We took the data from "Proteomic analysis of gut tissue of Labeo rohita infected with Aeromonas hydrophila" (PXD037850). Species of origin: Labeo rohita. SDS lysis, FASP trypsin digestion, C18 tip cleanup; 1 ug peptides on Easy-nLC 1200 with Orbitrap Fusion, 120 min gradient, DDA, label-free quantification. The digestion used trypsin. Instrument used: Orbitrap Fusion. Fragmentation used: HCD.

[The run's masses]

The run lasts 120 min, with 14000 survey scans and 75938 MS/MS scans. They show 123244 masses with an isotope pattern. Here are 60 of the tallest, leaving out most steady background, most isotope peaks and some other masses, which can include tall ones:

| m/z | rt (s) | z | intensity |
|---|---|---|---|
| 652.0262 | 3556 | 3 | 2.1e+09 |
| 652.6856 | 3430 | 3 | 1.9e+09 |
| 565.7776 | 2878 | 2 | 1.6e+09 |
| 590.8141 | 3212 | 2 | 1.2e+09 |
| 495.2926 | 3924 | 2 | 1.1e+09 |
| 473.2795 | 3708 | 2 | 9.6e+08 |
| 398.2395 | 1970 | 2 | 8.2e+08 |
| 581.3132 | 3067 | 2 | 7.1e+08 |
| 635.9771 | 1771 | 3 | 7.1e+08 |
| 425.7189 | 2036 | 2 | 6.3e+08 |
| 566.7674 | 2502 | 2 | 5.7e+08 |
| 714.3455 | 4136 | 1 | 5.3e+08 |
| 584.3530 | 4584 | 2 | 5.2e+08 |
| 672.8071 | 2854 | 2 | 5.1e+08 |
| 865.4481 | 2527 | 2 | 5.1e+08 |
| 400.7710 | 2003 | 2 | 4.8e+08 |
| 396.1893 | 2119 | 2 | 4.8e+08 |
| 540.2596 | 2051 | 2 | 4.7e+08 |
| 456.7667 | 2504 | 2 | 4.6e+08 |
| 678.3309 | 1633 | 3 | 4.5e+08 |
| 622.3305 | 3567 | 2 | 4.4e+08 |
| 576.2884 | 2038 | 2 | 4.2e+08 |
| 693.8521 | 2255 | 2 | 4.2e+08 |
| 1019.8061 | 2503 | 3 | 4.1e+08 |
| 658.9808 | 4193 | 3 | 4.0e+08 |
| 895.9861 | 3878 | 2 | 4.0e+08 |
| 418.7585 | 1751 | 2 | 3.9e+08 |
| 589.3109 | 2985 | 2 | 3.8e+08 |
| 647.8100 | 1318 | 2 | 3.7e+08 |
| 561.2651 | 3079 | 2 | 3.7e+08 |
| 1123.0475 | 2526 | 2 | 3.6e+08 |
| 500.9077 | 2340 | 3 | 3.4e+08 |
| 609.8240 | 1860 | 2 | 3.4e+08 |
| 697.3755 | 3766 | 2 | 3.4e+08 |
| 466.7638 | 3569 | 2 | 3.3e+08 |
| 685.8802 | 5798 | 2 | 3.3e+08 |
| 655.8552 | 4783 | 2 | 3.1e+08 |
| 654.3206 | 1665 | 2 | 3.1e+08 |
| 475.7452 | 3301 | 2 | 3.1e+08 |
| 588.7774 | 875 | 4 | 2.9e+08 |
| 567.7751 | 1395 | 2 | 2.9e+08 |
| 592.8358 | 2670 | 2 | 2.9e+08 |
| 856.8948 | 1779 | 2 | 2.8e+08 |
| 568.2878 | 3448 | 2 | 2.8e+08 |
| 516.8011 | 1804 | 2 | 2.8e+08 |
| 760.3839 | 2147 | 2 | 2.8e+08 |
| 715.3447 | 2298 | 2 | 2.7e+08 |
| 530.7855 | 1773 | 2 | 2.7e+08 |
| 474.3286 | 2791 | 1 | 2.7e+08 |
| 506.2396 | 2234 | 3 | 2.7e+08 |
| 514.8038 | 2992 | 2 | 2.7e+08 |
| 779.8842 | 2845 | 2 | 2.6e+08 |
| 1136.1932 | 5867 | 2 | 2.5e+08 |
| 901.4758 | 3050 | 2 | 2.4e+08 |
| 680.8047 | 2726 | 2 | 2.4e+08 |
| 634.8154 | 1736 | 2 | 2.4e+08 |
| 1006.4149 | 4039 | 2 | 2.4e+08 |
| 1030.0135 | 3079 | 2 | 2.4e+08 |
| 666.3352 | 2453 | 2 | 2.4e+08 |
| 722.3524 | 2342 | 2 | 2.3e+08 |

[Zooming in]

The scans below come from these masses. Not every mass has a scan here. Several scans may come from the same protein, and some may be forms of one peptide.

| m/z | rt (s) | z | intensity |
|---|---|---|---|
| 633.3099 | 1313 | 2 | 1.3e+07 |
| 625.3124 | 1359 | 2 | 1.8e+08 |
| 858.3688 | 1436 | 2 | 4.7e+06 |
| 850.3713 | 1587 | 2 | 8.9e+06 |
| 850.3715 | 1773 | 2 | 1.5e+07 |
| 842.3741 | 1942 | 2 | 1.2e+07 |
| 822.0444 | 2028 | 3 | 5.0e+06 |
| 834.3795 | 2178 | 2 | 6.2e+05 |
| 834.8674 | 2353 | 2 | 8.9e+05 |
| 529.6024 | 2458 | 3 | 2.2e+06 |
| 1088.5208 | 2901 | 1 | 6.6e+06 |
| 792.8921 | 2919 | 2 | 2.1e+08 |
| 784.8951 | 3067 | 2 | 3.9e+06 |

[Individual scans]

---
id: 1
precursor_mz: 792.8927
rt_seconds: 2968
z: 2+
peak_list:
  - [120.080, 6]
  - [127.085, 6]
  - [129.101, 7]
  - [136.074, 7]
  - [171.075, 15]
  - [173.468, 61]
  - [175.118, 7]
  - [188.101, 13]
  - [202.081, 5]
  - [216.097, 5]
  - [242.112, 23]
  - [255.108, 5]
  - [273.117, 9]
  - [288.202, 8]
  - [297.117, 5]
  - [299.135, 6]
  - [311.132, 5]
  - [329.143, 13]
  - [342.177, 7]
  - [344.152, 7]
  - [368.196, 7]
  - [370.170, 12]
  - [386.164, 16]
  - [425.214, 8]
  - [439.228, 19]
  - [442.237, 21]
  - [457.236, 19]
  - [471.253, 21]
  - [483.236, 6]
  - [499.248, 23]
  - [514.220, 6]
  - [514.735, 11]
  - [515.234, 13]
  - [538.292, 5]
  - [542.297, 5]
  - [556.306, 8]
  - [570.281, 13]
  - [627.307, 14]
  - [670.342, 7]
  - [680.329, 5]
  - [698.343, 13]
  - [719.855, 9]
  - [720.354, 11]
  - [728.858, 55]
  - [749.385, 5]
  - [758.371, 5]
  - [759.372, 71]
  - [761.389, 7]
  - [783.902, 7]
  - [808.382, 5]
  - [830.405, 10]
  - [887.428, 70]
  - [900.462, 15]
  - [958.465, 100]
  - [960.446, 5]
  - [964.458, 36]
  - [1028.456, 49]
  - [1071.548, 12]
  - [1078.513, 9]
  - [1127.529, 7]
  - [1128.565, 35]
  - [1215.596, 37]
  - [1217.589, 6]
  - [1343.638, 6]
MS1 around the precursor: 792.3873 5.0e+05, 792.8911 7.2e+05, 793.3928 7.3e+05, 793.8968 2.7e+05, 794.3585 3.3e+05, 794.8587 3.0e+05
Suggested sequence: GAP[Oxidation]GASGIAGAP[Oxidation]GFP[Oxidation]GPR, probability 0.70
Labelled peaks: 120.080 = Imm-F; 171.075 = int. P[Oxidation]G; 175.118 = y1; 216.097 = int. GAS; 242.112 = b3; 273.117 = int. GASG; 299.135 = b4; 329.143 = int. P[Oxidation]GAS; 342.177 = a5; 370.170 = b5; 386.164 = int. P[Oxidation]GASG; 425.214 = y4-NH3; 442.237 = y4; 499.248 = int. P[Oxidation]GASGI; 514.220 = b7; 627.307 = b8; 670.342 = a9; 680.329 = b9-H2O; 698.343 = b9; 719.855 = y16-H2O++; 720.354 = y16-H2O++ isotope; 728.858 = y16++; 759.372 = y7; 808.382 = b11-H2O; 830.405 = y8; 887.428 = y9; 958.465 = y10; 1071.548 = y11; 1128.565 = y12; 1215.596 = y13

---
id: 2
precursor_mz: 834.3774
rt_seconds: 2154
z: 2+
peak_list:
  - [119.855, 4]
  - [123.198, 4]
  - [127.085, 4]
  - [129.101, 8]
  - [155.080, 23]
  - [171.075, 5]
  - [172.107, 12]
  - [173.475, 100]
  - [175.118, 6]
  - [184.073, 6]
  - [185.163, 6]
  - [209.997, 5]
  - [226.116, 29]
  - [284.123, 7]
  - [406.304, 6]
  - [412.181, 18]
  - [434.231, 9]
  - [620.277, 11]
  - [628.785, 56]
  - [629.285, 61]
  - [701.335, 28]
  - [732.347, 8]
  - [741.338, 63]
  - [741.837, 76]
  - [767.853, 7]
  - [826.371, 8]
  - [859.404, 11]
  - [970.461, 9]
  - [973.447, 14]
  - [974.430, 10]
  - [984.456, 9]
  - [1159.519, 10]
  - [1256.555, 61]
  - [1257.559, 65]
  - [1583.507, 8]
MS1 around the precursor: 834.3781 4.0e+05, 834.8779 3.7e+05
Suggested sequence: GEPGAPGENGTPGAM[Oxidation]GPR, probability 0.90
Labelled peaks: 175.118 = y1; 226.116 = int. PGA; 284.123 = b3; 412.181 = b5; 620.277 = y13-NH3++; 628.785 = y13++; 629.285 = y13++ isotope; 701.335 = y7; 741.338 = y16++; 741.837 = y16++ isotope; 859.404 = y9; 973.447 = y10; 1159.519 = y12; 1256.555 = y13; 1257.559 = y13 isotope

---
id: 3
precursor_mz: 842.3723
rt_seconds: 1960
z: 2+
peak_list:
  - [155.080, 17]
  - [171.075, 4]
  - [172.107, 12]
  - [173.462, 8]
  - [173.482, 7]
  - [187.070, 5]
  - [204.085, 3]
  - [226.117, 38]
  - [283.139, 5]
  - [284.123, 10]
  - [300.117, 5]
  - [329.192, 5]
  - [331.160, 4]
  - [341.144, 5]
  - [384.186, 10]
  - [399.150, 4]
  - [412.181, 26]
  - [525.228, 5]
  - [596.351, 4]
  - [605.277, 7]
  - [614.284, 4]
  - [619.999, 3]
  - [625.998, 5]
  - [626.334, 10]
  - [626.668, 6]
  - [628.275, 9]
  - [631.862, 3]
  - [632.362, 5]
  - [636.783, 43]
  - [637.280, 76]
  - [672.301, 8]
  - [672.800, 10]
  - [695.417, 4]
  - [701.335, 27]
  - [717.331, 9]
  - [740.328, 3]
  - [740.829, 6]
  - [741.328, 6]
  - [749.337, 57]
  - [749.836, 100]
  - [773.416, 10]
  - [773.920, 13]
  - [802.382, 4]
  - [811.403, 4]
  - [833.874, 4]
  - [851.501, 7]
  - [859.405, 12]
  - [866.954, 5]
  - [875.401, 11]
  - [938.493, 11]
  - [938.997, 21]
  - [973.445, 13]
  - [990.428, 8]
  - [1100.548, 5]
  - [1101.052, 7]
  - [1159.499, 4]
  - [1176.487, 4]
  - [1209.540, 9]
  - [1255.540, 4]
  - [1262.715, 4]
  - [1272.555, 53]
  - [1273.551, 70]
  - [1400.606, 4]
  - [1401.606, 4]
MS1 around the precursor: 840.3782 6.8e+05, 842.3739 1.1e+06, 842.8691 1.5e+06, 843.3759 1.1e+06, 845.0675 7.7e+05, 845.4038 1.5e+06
Relative to scan 2, this peptide measures about 15.99 Da heavier. The peaks in common include scan 2's b3, b5, y7, y9, y10 and y12. Shifted by that mass, divided by the ion's charge: scan 2's y13 to 1272.555, y13++ to 636.783, y16++ to 749.337.
Suggested sequence: GEPGAP[Oxidation]GENGTP[Oxidation]GAMGPR, probability 0.55 or GEPGAP[Oxidation]GENGTPGAM[Oxidation]GPR, probability 0.20
Labelled peaks for the first candidate: 187.070 = b2; 226.117 = int. PGA; 284.123 = b3; 300.117 = int. P[Oxidation]GE; 329.192 = y3; 341.144 = b4; 384.186 = a5; 412.181 = b5; 525.228 = b6; 628.275 = y13-NH3++; 636.783 = y13++; 672.301 = y14++; 672.800 = y14++ isotope; 701.335 = y7; 740.328 = y16-H2O++; 740.829 = y16-NH3++; 741.328 = y16-NH3++ isotope; 749.337 = y16++; 749.836 = y16++ isotope; 802.382 = y8; 859.405 = y9; 973.445 = y10; 1159.499 = y12; 1255.540 = y13-NH3; 1272.555 = y13; 1273.551 = y13 isotope; 1400.606 = y15; 1401.606 = y15 isotope

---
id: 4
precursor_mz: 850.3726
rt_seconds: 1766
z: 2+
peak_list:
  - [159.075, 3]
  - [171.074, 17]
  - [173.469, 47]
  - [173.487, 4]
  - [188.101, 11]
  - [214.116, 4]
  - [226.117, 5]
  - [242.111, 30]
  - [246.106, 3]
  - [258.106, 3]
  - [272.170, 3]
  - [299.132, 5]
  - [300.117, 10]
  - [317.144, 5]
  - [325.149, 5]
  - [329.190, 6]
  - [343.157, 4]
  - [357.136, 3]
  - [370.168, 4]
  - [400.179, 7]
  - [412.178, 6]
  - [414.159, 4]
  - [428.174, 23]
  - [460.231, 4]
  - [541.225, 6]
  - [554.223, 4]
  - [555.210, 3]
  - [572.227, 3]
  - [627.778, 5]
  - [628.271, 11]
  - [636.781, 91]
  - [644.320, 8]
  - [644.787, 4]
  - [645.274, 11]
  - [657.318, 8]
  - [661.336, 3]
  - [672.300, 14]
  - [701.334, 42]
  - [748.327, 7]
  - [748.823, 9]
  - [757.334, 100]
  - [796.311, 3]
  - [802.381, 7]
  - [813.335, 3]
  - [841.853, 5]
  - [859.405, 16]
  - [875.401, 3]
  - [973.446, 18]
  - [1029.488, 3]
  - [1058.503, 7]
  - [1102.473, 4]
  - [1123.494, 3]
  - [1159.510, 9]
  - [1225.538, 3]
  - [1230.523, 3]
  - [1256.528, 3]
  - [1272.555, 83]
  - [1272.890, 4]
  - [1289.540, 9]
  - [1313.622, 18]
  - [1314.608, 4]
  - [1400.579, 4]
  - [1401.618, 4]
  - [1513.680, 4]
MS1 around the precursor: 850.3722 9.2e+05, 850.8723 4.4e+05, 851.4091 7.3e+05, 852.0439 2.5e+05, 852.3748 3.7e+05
Against scan 2, this peptide measures about 31.99 Da heavier. Shared peaks include that scan's y7, y9, y10 and y12. Shifted by that mass, divided by the ion's charge: scan 2's y16++ to 757.334.
Suggested sequence: GEP[Oxidation]GAP[Oxidation]GENGTP[Oxidation]GAMGPR, probability 0.75
Labelled peaks: 159.075 = a2; 171.074 = int. P[Oxidation]G; 242.111 = int. P[Oxidation]GA; 272.170 = y2; 299.132 = int. GAP[Oxidation]G; 300.117 = b3; 329.190 = y3; 343.157 = int. TP[Oxidation]GA; 357.136 = b4; 400.179 = a5; 412.178 = int. P[Oxidation]GAP[Oxidation]G; 414.159 = int. P[Oxidation]GEN; 428.174 = b5; 460.231 = y4; 541.225 = b6; 572.227 = int. P[Oxidation]GENGT; 627.778 = y13-H2O++; 628.271 = y13-NH3++; 636.781 = y13++; 672.300 = y14++; 701.334 = y7; 748.327 = y16-H2O++; 748.823 = y16-NH3++; 757.334 = y16++; 802.381 = y8; 813.335 = y17-NH3++; 841.853 = parent-NH3++; 859.405 = y9; 973.446 = y10; 1159.510 = y12; 1272.555 = y13

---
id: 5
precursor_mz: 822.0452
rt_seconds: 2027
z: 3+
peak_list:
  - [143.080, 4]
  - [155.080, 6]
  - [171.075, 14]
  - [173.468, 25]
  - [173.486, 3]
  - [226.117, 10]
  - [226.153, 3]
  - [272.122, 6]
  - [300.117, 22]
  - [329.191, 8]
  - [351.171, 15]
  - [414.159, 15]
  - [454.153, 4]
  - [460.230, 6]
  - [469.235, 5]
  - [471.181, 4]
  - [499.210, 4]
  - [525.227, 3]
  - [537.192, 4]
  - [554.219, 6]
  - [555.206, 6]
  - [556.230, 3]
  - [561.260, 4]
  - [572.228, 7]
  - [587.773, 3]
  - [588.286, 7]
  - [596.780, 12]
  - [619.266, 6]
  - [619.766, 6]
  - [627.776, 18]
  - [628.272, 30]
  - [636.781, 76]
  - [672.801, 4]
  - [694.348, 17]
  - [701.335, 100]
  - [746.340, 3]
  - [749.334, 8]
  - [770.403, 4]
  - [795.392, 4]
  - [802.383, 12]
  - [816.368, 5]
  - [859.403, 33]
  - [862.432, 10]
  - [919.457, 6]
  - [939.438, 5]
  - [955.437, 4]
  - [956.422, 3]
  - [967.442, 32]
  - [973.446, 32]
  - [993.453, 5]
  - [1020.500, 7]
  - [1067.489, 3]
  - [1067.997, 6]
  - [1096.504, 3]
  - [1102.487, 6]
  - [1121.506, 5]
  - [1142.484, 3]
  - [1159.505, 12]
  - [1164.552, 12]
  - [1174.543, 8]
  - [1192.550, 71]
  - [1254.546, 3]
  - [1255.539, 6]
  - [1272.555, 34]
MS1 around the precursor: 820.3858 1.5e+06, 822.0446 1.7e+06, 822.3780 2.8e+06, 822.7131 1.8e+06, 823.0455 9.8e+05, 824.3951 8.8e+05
Relative to scan 2, the neutral mass is about 796.37 Da heavier. Shared peaks include scan 2's y7, y9, y10 and y12.
Suggested sequence: GDTGPAGPKGEPGAP[Oxidation]GENGTP[Oxidation]GAMGPR, probability 0.90
Labelled peaks: 143.080 = int. P[Oxidation]G-CO; 155.080 = int. GP; 171.075 = int. P[Oxidation]G; 226.117 = int. GPA; 226.153 = int. PK; 272.122 = int. GTP[Oxidation]; 300.117 = int. P[Oxidation]GE; 329.191 = y3; 351.171 = y7++; 414.159 = int. P[Oxidation]GEN; 460.230 = y4; 471.181 = int. P[Oxidation]GENG; 499.210 = b6; 525.227 = int. PGAP[Oxidation]GE; 556.230 = b7; 561.260 = b13++; 572.228 = int. P[Oxidation]GENGT; 587.773 = b14-H2O++; 588.286 = y6; 596.780 = b14++; 627.776 = y13-H2O++; 628.272 = y13-NH3++; 636.781 = y13++; 672.801 = b16-H2O++; 701.335 = y7; 746.340 = b17++; 749.334 = y16++; 802.383 = y8; 816.368 = parent-NH3+++; 859.403 = y9; 955.437 = y10-H2O; 956.422 = y10-NH3; 967.442 = b11; 973.446 = y10; 1067.489 = y23++; 1067.997 = y23++ isotope; 1102.487 = y11; 1121.506 = b13; 1142.484 = y12-NH3; 1159.505 = y12; 1164.552 = a14; 1174.543 = b14-H2O; 1192.550 = b14; 1254.546 = y13-H2O; 1255.539 = y13-NH3; 1272.555 = y13

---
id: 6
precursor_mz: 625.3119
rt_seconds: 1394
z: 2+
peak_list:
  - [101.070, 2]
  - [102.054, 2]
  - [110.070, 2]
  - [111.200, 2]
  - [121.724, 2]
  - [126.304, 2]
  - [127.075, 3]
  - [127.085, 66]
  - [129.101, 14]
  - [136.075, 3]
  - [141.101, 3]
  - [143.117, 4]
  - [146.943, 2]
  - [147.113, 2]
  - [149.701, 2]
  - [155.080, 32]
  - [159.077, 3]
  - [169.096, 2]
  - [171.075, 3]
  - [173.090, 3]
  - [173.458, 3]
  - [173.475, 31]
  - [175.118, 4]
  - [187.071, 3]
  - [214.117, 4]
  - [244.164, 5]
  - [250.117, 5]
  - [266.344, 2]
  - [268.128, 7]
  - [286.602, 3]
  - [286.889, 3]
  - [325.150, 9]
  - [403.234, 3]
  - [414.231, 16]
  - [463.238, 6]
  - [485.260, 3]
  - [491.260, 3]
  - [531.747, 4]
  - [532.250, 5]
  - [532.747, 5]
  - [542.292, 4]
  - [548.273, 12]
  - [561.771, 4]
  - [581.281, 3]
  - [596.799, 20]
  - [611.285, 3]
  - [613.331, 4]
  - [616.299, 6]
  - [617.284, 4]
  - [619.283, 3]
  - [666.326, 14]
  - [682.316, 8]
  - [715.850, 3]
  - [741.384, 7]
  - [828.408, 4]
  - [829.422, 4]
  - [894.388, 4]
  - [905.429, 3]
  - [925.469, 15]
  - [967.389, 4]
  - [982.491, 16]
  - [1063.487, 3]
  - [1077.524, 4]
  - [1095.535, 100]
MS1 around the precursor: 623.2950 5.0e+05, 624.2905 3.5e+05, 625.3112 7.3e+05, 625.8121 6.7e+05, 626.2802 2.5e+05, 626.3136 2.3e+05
Suggested sequence: GPP[Oxidation]GPSGAAGAP[Oxidation]GPK, probability 0.75
Labelled peaks: 127.085 = a2; 129.101 = y1-H2O; 147.113 = y1; 155.080 = b2; 171.075 = int. P[Oxidation]G; 244.164 = y2; 250.117 = b3-H2O; 268.128 = b3; 325.150 = b4; 414.231 = y4; 463.238 = y11++; 542.292 = y6; 548.273 = y13++; 596.799 = y14++; 613.331 = y7; 616.299 = parent-H2O++; 619.283 = b8-H2O; 741.384 = y9; 828.408 = y10; 925.469 = y11; 982.491 = y12; 1077.524 = y13-H2O; 1095.535 = y13

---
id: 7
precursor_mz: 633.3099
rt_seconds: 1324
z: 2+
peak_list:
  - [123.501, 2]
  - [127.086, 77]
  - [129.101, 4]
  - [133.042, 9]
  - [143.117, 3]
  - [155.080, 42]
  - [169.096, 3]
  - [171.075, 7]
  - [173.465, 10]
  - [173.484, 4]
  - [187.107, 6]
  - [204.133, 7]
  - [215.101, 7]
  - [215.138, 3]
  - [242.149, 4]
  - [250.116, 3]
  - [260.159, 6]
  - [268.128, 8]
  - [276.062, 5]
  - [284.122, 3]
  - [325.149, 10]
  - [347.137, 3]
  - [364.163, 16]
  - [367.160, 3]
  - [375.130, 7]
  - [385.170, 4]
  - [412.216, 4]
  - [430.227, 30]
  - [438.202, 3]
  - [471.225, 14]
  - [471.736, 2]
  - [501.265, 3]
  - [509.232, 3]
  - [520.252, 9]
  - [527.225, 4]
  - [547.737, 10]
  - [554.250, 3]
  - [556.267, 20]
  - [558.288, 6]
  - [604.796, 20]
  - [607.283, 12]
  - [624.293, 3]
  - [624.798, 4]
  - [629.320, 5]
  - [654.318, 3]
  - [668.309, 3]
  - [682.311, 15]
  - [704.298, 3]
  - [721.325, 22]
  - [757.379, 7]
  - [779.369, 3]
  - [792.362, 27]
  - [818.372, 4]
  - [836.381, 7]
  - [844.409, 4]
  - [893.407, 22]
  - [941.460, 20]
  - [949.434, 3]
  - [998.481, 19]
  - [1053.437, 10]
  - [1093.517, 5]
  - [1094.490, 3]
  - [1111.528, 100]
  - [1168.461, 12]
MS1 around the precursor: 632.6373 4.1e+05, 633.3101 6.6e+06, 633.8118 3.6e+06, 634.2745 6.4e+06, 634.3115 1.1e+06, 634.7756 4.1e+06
Suggested sequence: GPP[Oxidation]GPSGAAGAP[Oxidation]GP[Oxidation]K, probability 0.75
Labelled peaks: 127.086 = a2; 129.101 = y1-H2O; 155.080 = b2; 171.075 = int. P[Oxidation]G; 242.149 = y2-H2O; 250.116 = b3-H2O; 260.159 = y2; 268.128 = b3; 284.122 = int. P[Oxidation]GP[Oxidation]; 325.149 = b4; 412.216 = y4-H2O; 430.227 = y4; 501.265 = y5; 509.232 = b6; 556.267 = y13++; 558.288 = y6; 604.796 = y14++; 624.293 = parent-H2O++; 624.798 = parent-NH3++; 629.320 = y7; 757.379 = y9; 818.372 = b11-H2O; 836.381 = b11; 844.409 = y10; 941.460 = y11; 949.434 = b12; 998.481 = y12; 1093.517 = y13-H2O; 1094.490 = y13-NH3; 1111.528 = y13

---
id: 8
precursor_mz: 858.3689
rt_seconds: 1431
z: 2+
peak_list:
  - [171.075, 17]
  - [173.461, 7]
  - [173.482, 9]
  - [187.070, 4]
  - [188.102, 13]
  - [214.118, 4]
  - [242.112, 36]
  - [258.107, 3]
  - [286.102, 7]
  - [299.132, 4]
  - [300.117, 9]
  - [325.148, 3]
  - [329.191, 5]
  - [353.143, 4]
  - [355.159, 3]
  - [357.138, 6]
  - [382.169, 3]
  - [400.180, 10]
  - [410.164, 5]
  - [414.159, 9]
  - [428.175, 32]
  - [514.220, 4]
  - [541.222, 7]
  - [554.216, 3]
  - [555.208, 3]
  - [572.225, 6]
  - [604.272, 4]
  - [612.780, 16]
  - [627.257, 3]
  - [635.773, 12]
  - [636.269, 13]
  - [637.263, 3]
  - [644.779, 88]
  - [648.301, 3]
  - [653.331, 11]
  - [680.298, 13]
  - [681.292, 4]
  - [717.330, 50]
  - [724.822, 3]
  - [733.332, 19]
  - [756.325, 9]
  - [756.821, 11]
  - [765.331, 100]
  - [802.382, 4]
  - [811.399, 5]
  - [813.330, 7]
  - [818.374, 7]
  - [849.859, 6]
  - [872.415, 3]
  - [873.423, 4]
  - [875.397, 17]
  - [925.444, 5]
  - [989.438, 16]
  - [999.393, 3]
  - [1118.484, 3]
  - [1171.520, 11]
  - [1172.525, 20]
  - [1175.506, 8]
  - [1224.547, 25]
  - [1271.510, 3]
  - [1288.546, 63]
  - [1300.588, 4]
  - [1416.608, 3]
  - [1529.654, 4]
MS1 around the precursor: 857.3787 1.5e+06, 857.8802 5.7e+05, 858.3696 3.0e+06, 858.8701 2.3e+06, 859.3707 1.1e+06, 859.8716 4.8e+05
Suggested sequence: GEP[Oxidation]GAP[Oxidation]GENGTP[Oxidation]GAM[Oxidation]GPR, probability 0.75
Labelled peaks: 171.075 = int. P[Oxidation]G; 187.070 = b2; 242.112 = int. P[Oxidation]GA; 299.132 = int. GAP[Oxidation]G; 300.117 = b3; 329.191 = y3; 355.159 = int. P[Oxidation]GAP[Oxidation]; 357.138 = b4; 400.180 = a5; 410.164 = b5-H2O; 414.159 = int. P[Oxidation]GEN; 428.175 = b5; 541.222 = b6; 572.225 = int. P[Oxidation]GENGT; 612.780 = y13-CH4SO++; 635.773 = y13-H2O++; 636.269 = y13-NH3++; 644.779 = y13++; 648.301 = y14-CH4SO++; 653.331 = y7-CH4SO; 680.298 = y14++; 717.330 = y7; 733.332 = y16-CH4SO++; 756.325 = y16-H2O++; 756.821 = y16-NH3++; 765.331 = y16++; 811.399 = y9-CH4SO; 818.374 = y8; 875.397 = y9; 925.444 = y10-CH4SO; 989.438 = y10; 999.393 = b11; 1118.484 = y11; 1175.506 = y12; 1224.547 = y13-CH4SO; 1288.546 = y13; 1416.608 = y15; 1529.654 = y16

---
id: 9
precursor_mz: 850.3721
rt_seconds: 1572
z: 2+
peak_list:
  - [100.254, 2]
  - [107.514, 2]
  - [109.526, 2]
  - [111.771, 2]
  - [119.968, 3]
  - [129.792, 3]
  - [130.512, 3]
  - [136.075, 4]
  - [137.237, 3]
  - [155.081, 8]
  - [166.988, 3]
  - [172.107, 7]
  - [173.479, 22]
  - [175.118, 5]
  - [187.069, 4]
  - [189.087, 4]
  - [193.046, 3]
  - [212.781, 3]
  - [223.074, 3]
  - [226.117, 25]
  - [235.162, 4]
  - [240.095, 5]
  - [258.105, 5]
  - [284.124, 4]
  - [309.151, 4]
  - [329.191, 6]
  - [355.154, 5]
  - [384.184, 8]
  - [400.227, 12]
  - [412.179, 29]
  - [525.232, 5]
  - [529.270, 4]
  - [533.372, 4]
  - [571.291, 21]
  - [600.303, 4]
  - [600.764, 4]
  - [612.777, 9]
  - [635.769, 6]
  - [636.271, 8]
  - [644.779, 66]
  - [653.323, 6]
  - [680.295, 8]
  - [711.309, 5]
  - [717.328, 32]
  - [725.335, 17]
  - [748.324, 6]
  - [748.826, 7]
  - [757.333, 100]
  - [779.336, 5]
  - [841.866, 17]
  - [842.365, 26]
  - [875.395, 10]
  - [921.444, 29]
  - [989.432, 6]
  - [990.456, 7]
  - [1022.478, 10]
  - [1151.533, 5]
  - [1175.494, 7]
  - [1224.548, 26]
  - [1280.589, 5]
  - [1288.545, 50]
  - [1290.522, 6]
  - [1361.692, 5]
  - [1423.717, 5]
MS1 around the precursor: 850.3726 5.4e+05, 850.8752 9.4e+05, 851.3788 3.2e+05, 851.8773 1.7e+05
Against scan 2, this peptide measures about 31.99 Da heavier. Shared peaks include that scan's b3, b5 and y1. Moved by the same mass, divided by the ion's charge: scan 2's y13 to 1288.545, y13++ to 644.779, y16++ to 757.333.
Suggested sequence: GEPGAP[Oxidation]GENGTP[Oxidation]GAM[Oxidation]GPR, probability 0.75
Labelled peaks: 155.081 = int. PG; 175.118 = y1; 187.069 = b2; 226.117 = int. PGA; 284.124 = b3; 329.191 = y3; 384.184 = a5; 412.179 = b5; 525.232 = b6; 612.777 = y13-CH4SO++; 635.769 = y13-H2O++; 636.271 = y13-NH3++; 644.779 = y13++; 680.295 = y14++; 717.328 = y7; 725.335 = y16-CH4SO++; 748.324 = y16-H2O++; 748.826 = y16-NH3++; 757.333 = y16++; 875.395 = y9; 989.432 = y10; 1175.494 = y12; 1224.548 = y13-CH4SO; 1288.545 = y13

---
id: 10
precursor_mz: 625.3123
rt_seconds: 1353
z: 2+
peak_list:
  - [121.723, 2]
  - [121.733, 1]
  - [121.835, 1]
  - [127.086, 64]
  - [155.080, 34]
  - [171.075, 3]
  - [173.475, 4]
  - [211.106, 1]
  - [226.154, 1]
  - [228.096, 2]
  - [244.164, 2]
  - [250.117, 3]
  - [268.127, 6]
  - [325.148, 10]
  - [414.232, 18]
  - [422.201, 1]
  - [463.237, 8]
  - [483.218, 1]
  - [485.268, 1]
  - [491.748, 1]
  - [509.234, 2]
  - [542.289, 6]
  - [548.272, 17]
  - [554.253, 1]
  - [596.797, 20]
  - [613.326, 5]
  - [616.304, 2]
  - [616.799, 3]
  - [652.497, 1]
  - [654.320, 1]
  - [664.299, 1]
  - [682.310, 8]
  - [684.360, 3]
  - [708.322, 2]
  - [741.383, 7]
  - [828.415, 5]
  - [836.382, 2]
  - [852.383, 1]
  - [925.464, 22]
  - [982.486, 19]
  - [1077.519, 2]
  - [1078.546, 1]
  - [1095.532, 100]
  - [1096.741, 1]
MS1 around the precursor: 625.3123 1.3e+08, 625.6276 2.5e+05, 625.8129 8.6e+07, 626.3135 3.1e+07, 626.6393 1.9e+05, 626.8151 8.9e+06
Suggested sequence: GPP[Oxidation]GPSGAAGAP[Oxidation]GPK, probability 0.75
Labelled peaks: 127.086 = a2; 155.080 = b2; 171.075 = int. P[Oxidation]G; 211.106 = int. PP[Oxidation]; 226.154 = y2-H2O; 244.164 = y2; 250.117 = b3-H2O; 268.127 = b3; 325.148 = b4; 414.232 = y4; 422.201 = b5; 463.237 = y11++; 483.218 = int. P[Oxidation]GPSGA; 485.268 = y5; 491.748 = y12++; 509.234 = b6; 542.289 = y6; 548.272 = y13++; 596.797 = y14++; 613.326 = y7; 616.304 = parent-H2O++; 616.799 = parent-NH3++; 684.360 = y8; 708.322 = b9; 741.383 = y9; 828.415 = y10; 836.382 = b11; 925.464 = y11; 982.486 = y12; 1077.519 = y13-H2O; 1095.532 = y13

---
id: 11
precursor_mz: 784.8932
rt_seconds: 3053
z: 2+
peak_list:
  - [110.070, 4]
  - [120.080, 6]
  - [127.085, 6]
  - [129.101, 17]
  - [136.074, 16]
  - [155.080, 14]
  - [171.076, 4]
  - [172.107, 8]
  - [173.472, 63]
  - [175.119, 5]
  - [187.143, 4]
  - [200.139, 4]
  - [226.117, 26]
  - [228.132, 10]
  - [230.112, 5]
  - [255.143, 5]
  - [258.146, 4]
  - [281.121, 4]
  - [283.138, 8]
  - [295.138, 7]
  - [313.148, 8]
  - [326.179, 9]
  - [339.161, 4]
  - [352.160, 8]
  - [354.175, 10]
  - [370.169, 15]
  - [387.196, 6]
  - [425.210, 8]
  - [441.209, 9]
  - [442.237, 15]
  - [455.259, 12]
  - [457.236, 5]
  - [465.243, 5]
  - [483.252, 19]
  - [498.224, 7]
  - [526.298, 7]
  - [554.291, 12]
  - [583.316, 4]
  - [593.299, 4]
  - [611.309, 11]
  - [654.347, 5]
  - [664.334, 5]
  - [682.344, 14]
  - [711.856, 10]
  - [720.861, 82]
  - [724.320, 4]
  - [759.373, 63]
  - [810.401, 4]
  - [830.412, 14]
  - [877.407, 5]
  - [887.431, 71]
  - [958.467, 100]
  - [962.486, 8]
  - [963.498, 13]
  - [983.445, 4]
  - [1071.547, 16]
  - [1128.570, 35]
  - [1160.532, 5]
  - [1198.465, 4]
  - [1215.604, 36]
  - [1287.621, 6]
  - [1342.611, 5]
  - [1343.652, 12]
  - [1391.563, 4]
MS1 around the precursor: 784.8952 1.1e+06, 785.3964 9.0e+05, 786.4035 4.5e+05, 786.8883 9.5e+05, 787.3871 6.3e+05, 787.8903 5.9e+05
Suggested sequence: GAPGASGIAGAP[Oxidation]GFP[Oxidation]GPR, probability 0.70
Labelled peaks: 120.080 = Imm-F; 127.085 = int. PG-CO; 155.080 = int. PG; 171.076 = int. P[Oxidation]G; 175.119 = y1; 226.117 = b3; 255.143 = y2-NH3; 283.138 = b4; 313.148 = int. PGAS; 326.179 = a5; 354.175 = b5; 370.169 = int. PGASG; 425.210 = y4-NH3; 441.209 = b6; 442.237 = y4; 483.252 = int. PGASGI; 498.224 = b7; 583.316 = a8; 593.299 = b8-H2O; 611.309 = b8; 654.347 = a9; 664.334 = b9-H2O; 682.344 = b9; 711.856 = y16-H2O++; 720.861 = y16++; 759.373 = y7; 810.401 = b11; 830.412 = y8; 887.431 = y9; 958.467 = y10; 1071.547 = y11; 1128.570 = y12; 1215.604 = y13; 1343.652 = y15

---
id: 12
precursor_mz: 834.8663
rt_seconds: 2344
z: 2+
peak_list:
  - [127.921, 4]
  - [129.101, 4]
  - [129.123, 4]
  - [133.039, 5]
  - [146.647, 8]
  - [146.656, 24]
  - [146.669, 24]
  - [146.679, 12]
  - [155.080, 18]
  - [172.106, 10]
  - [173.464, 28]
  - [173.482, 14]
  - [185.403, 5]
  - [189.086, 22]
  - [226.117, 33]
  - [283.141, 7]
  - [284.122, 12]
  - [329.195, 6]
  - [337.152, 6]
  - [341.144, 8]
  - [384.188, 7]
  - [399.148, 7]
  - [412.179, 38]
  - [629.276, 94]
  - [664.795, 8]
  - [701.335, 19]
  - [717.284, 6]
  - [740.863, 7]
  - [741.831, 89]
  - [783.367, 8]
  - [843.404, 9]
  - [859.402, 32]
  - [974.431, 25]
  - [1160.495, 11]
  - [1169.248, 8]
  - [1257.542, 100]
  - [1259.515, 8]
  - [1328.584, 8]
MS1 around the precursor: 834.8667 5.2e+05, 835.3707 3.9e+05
Against scan 2, this peptide measures about 0.98 Da heavier. Shared peaks include that scan's b3, b5, y7 and y9. Shifted by that mass, divided by the ion's charge: scan 2's y10 to 974.431, y12 to 1160.495, y13 to 1257.542, y13++ to 629.276, y16++ to 741.831.
Suggested sequence: GEPGAPGEN[Deamidated]GTP[Oxidation]GAMGPR, probability 0.85 or GEPGAPGEN[Deamidated]GTPGAM[Oxidation]GPR, probability 0.10
Labelled peaks for the first candidate: 155.080 = int. PG; 226.117 = int. PGA; 283.141 = int. GAPG; 284.122 = b3; 329.195 = y3; 341.144 = b4; 384.188 = a5; 399.148 = int. PGEN[Deamidated]; 412.179 = b5; 629.276 = y13++; 664.795 = y14++; 701.335 = y7; 741.831 = y16++; 859.402 = y9; 974.431 = y10; 1160.495 = y12; 1257.542 = y13; 1328.584 = y14

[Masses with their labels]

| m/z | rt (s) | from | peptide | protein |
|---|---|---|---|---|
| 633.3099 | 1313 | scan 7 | GPP[Oxidation]GPSGAAGAP[Oxidation]GP[Oxidation]K (uncertain) | Collagen alpha-1(I) chain (A0ABQ8MUG8), if the peptide is right |
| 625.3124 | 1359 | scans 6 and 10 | GPP[Oxidation]GPSGAAGAP[Oxidation]GPK (uncertain) | Collagen alpha-1(I) chain (A0ABQ8MUG8), if the peptide is right |
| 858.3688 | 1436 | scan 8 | GEP[Oxidation]GAP[Oxidation]GENGTP[Oxidation]GAM[Oxidation]GPR (uncertain) | Collagen alpha-1(I) chain (A0ABQ8MUG8), if the peptide is right |
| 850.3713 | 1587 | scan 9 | GEPGAP[Oxidation]GENGTP[Oxidation]GAM[Oxidation]GPR (uncertain) | Collagen alpha-1(I) chain (A0ABQ8MUG8), if the peptide is right |
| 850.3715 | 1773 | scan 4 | GEP[Oxidation]GAP[Oxidation]GENGTP[Oxidation]GAMGPR (uncertain) | Collagen alpha-1(I) chain (A0ABQ8MUG8), if the peptide is right |
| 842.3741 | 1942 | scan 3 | GEPGAP[Oxidation]GENGTP[Oxidation]GAMGPR (uncertain) | Collagen alpha-1(I) chain (A0ABQ8MUG8), if the peptide is right |
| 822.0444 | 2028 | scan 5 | GDTGPAGPKGEPGAP[Oxidation]GENGTP[Oxidation]GAMGPR | Collagen alpha-1(I) chain (A0ABQ8MUG8) |
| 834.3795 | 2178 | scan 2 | GEPGAPGENGTPGAM[Oxidation]GPR | Collagen alpha-1(I) chain (A0ABQ8MUG8) |
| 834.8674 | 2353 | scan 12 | GEPGAPGEN[Deamidated]GTP[Oxidation]GAMGPR (site uncertain) | Collagen alpha-1(I) chain (A0ABQ8MUG8) |
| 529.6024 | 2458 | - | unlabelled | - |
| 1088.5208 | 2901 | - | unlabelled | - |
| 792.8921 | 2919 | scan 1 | GAP[Oxidation]GASGIAGAP[Oxidation]GFP[Oxidation]GPR (uncertain) | Collagen alpha-1(I) chain (A0ABQ8MUG8), if the peptide is right |
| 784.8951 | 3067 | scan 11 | GAPGASGIAGAP[Oxidation]GFP[Oxidation]GPR (uncertain) | Collagen alpha-1(I) chain (A0ABQ8MUG8), if the peptide is right |

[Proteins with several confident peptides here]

- Scans 2, 5 and 12: 2 peptides of Collagen alpha-1(I) chain (H4Q32_010349, A0ABQ8MUG8). These scans cover residues 263-289 of its 1462 residues. Scans 1, 3, 4, 6, 7, 8, 9, 10 and 11 may belong here too.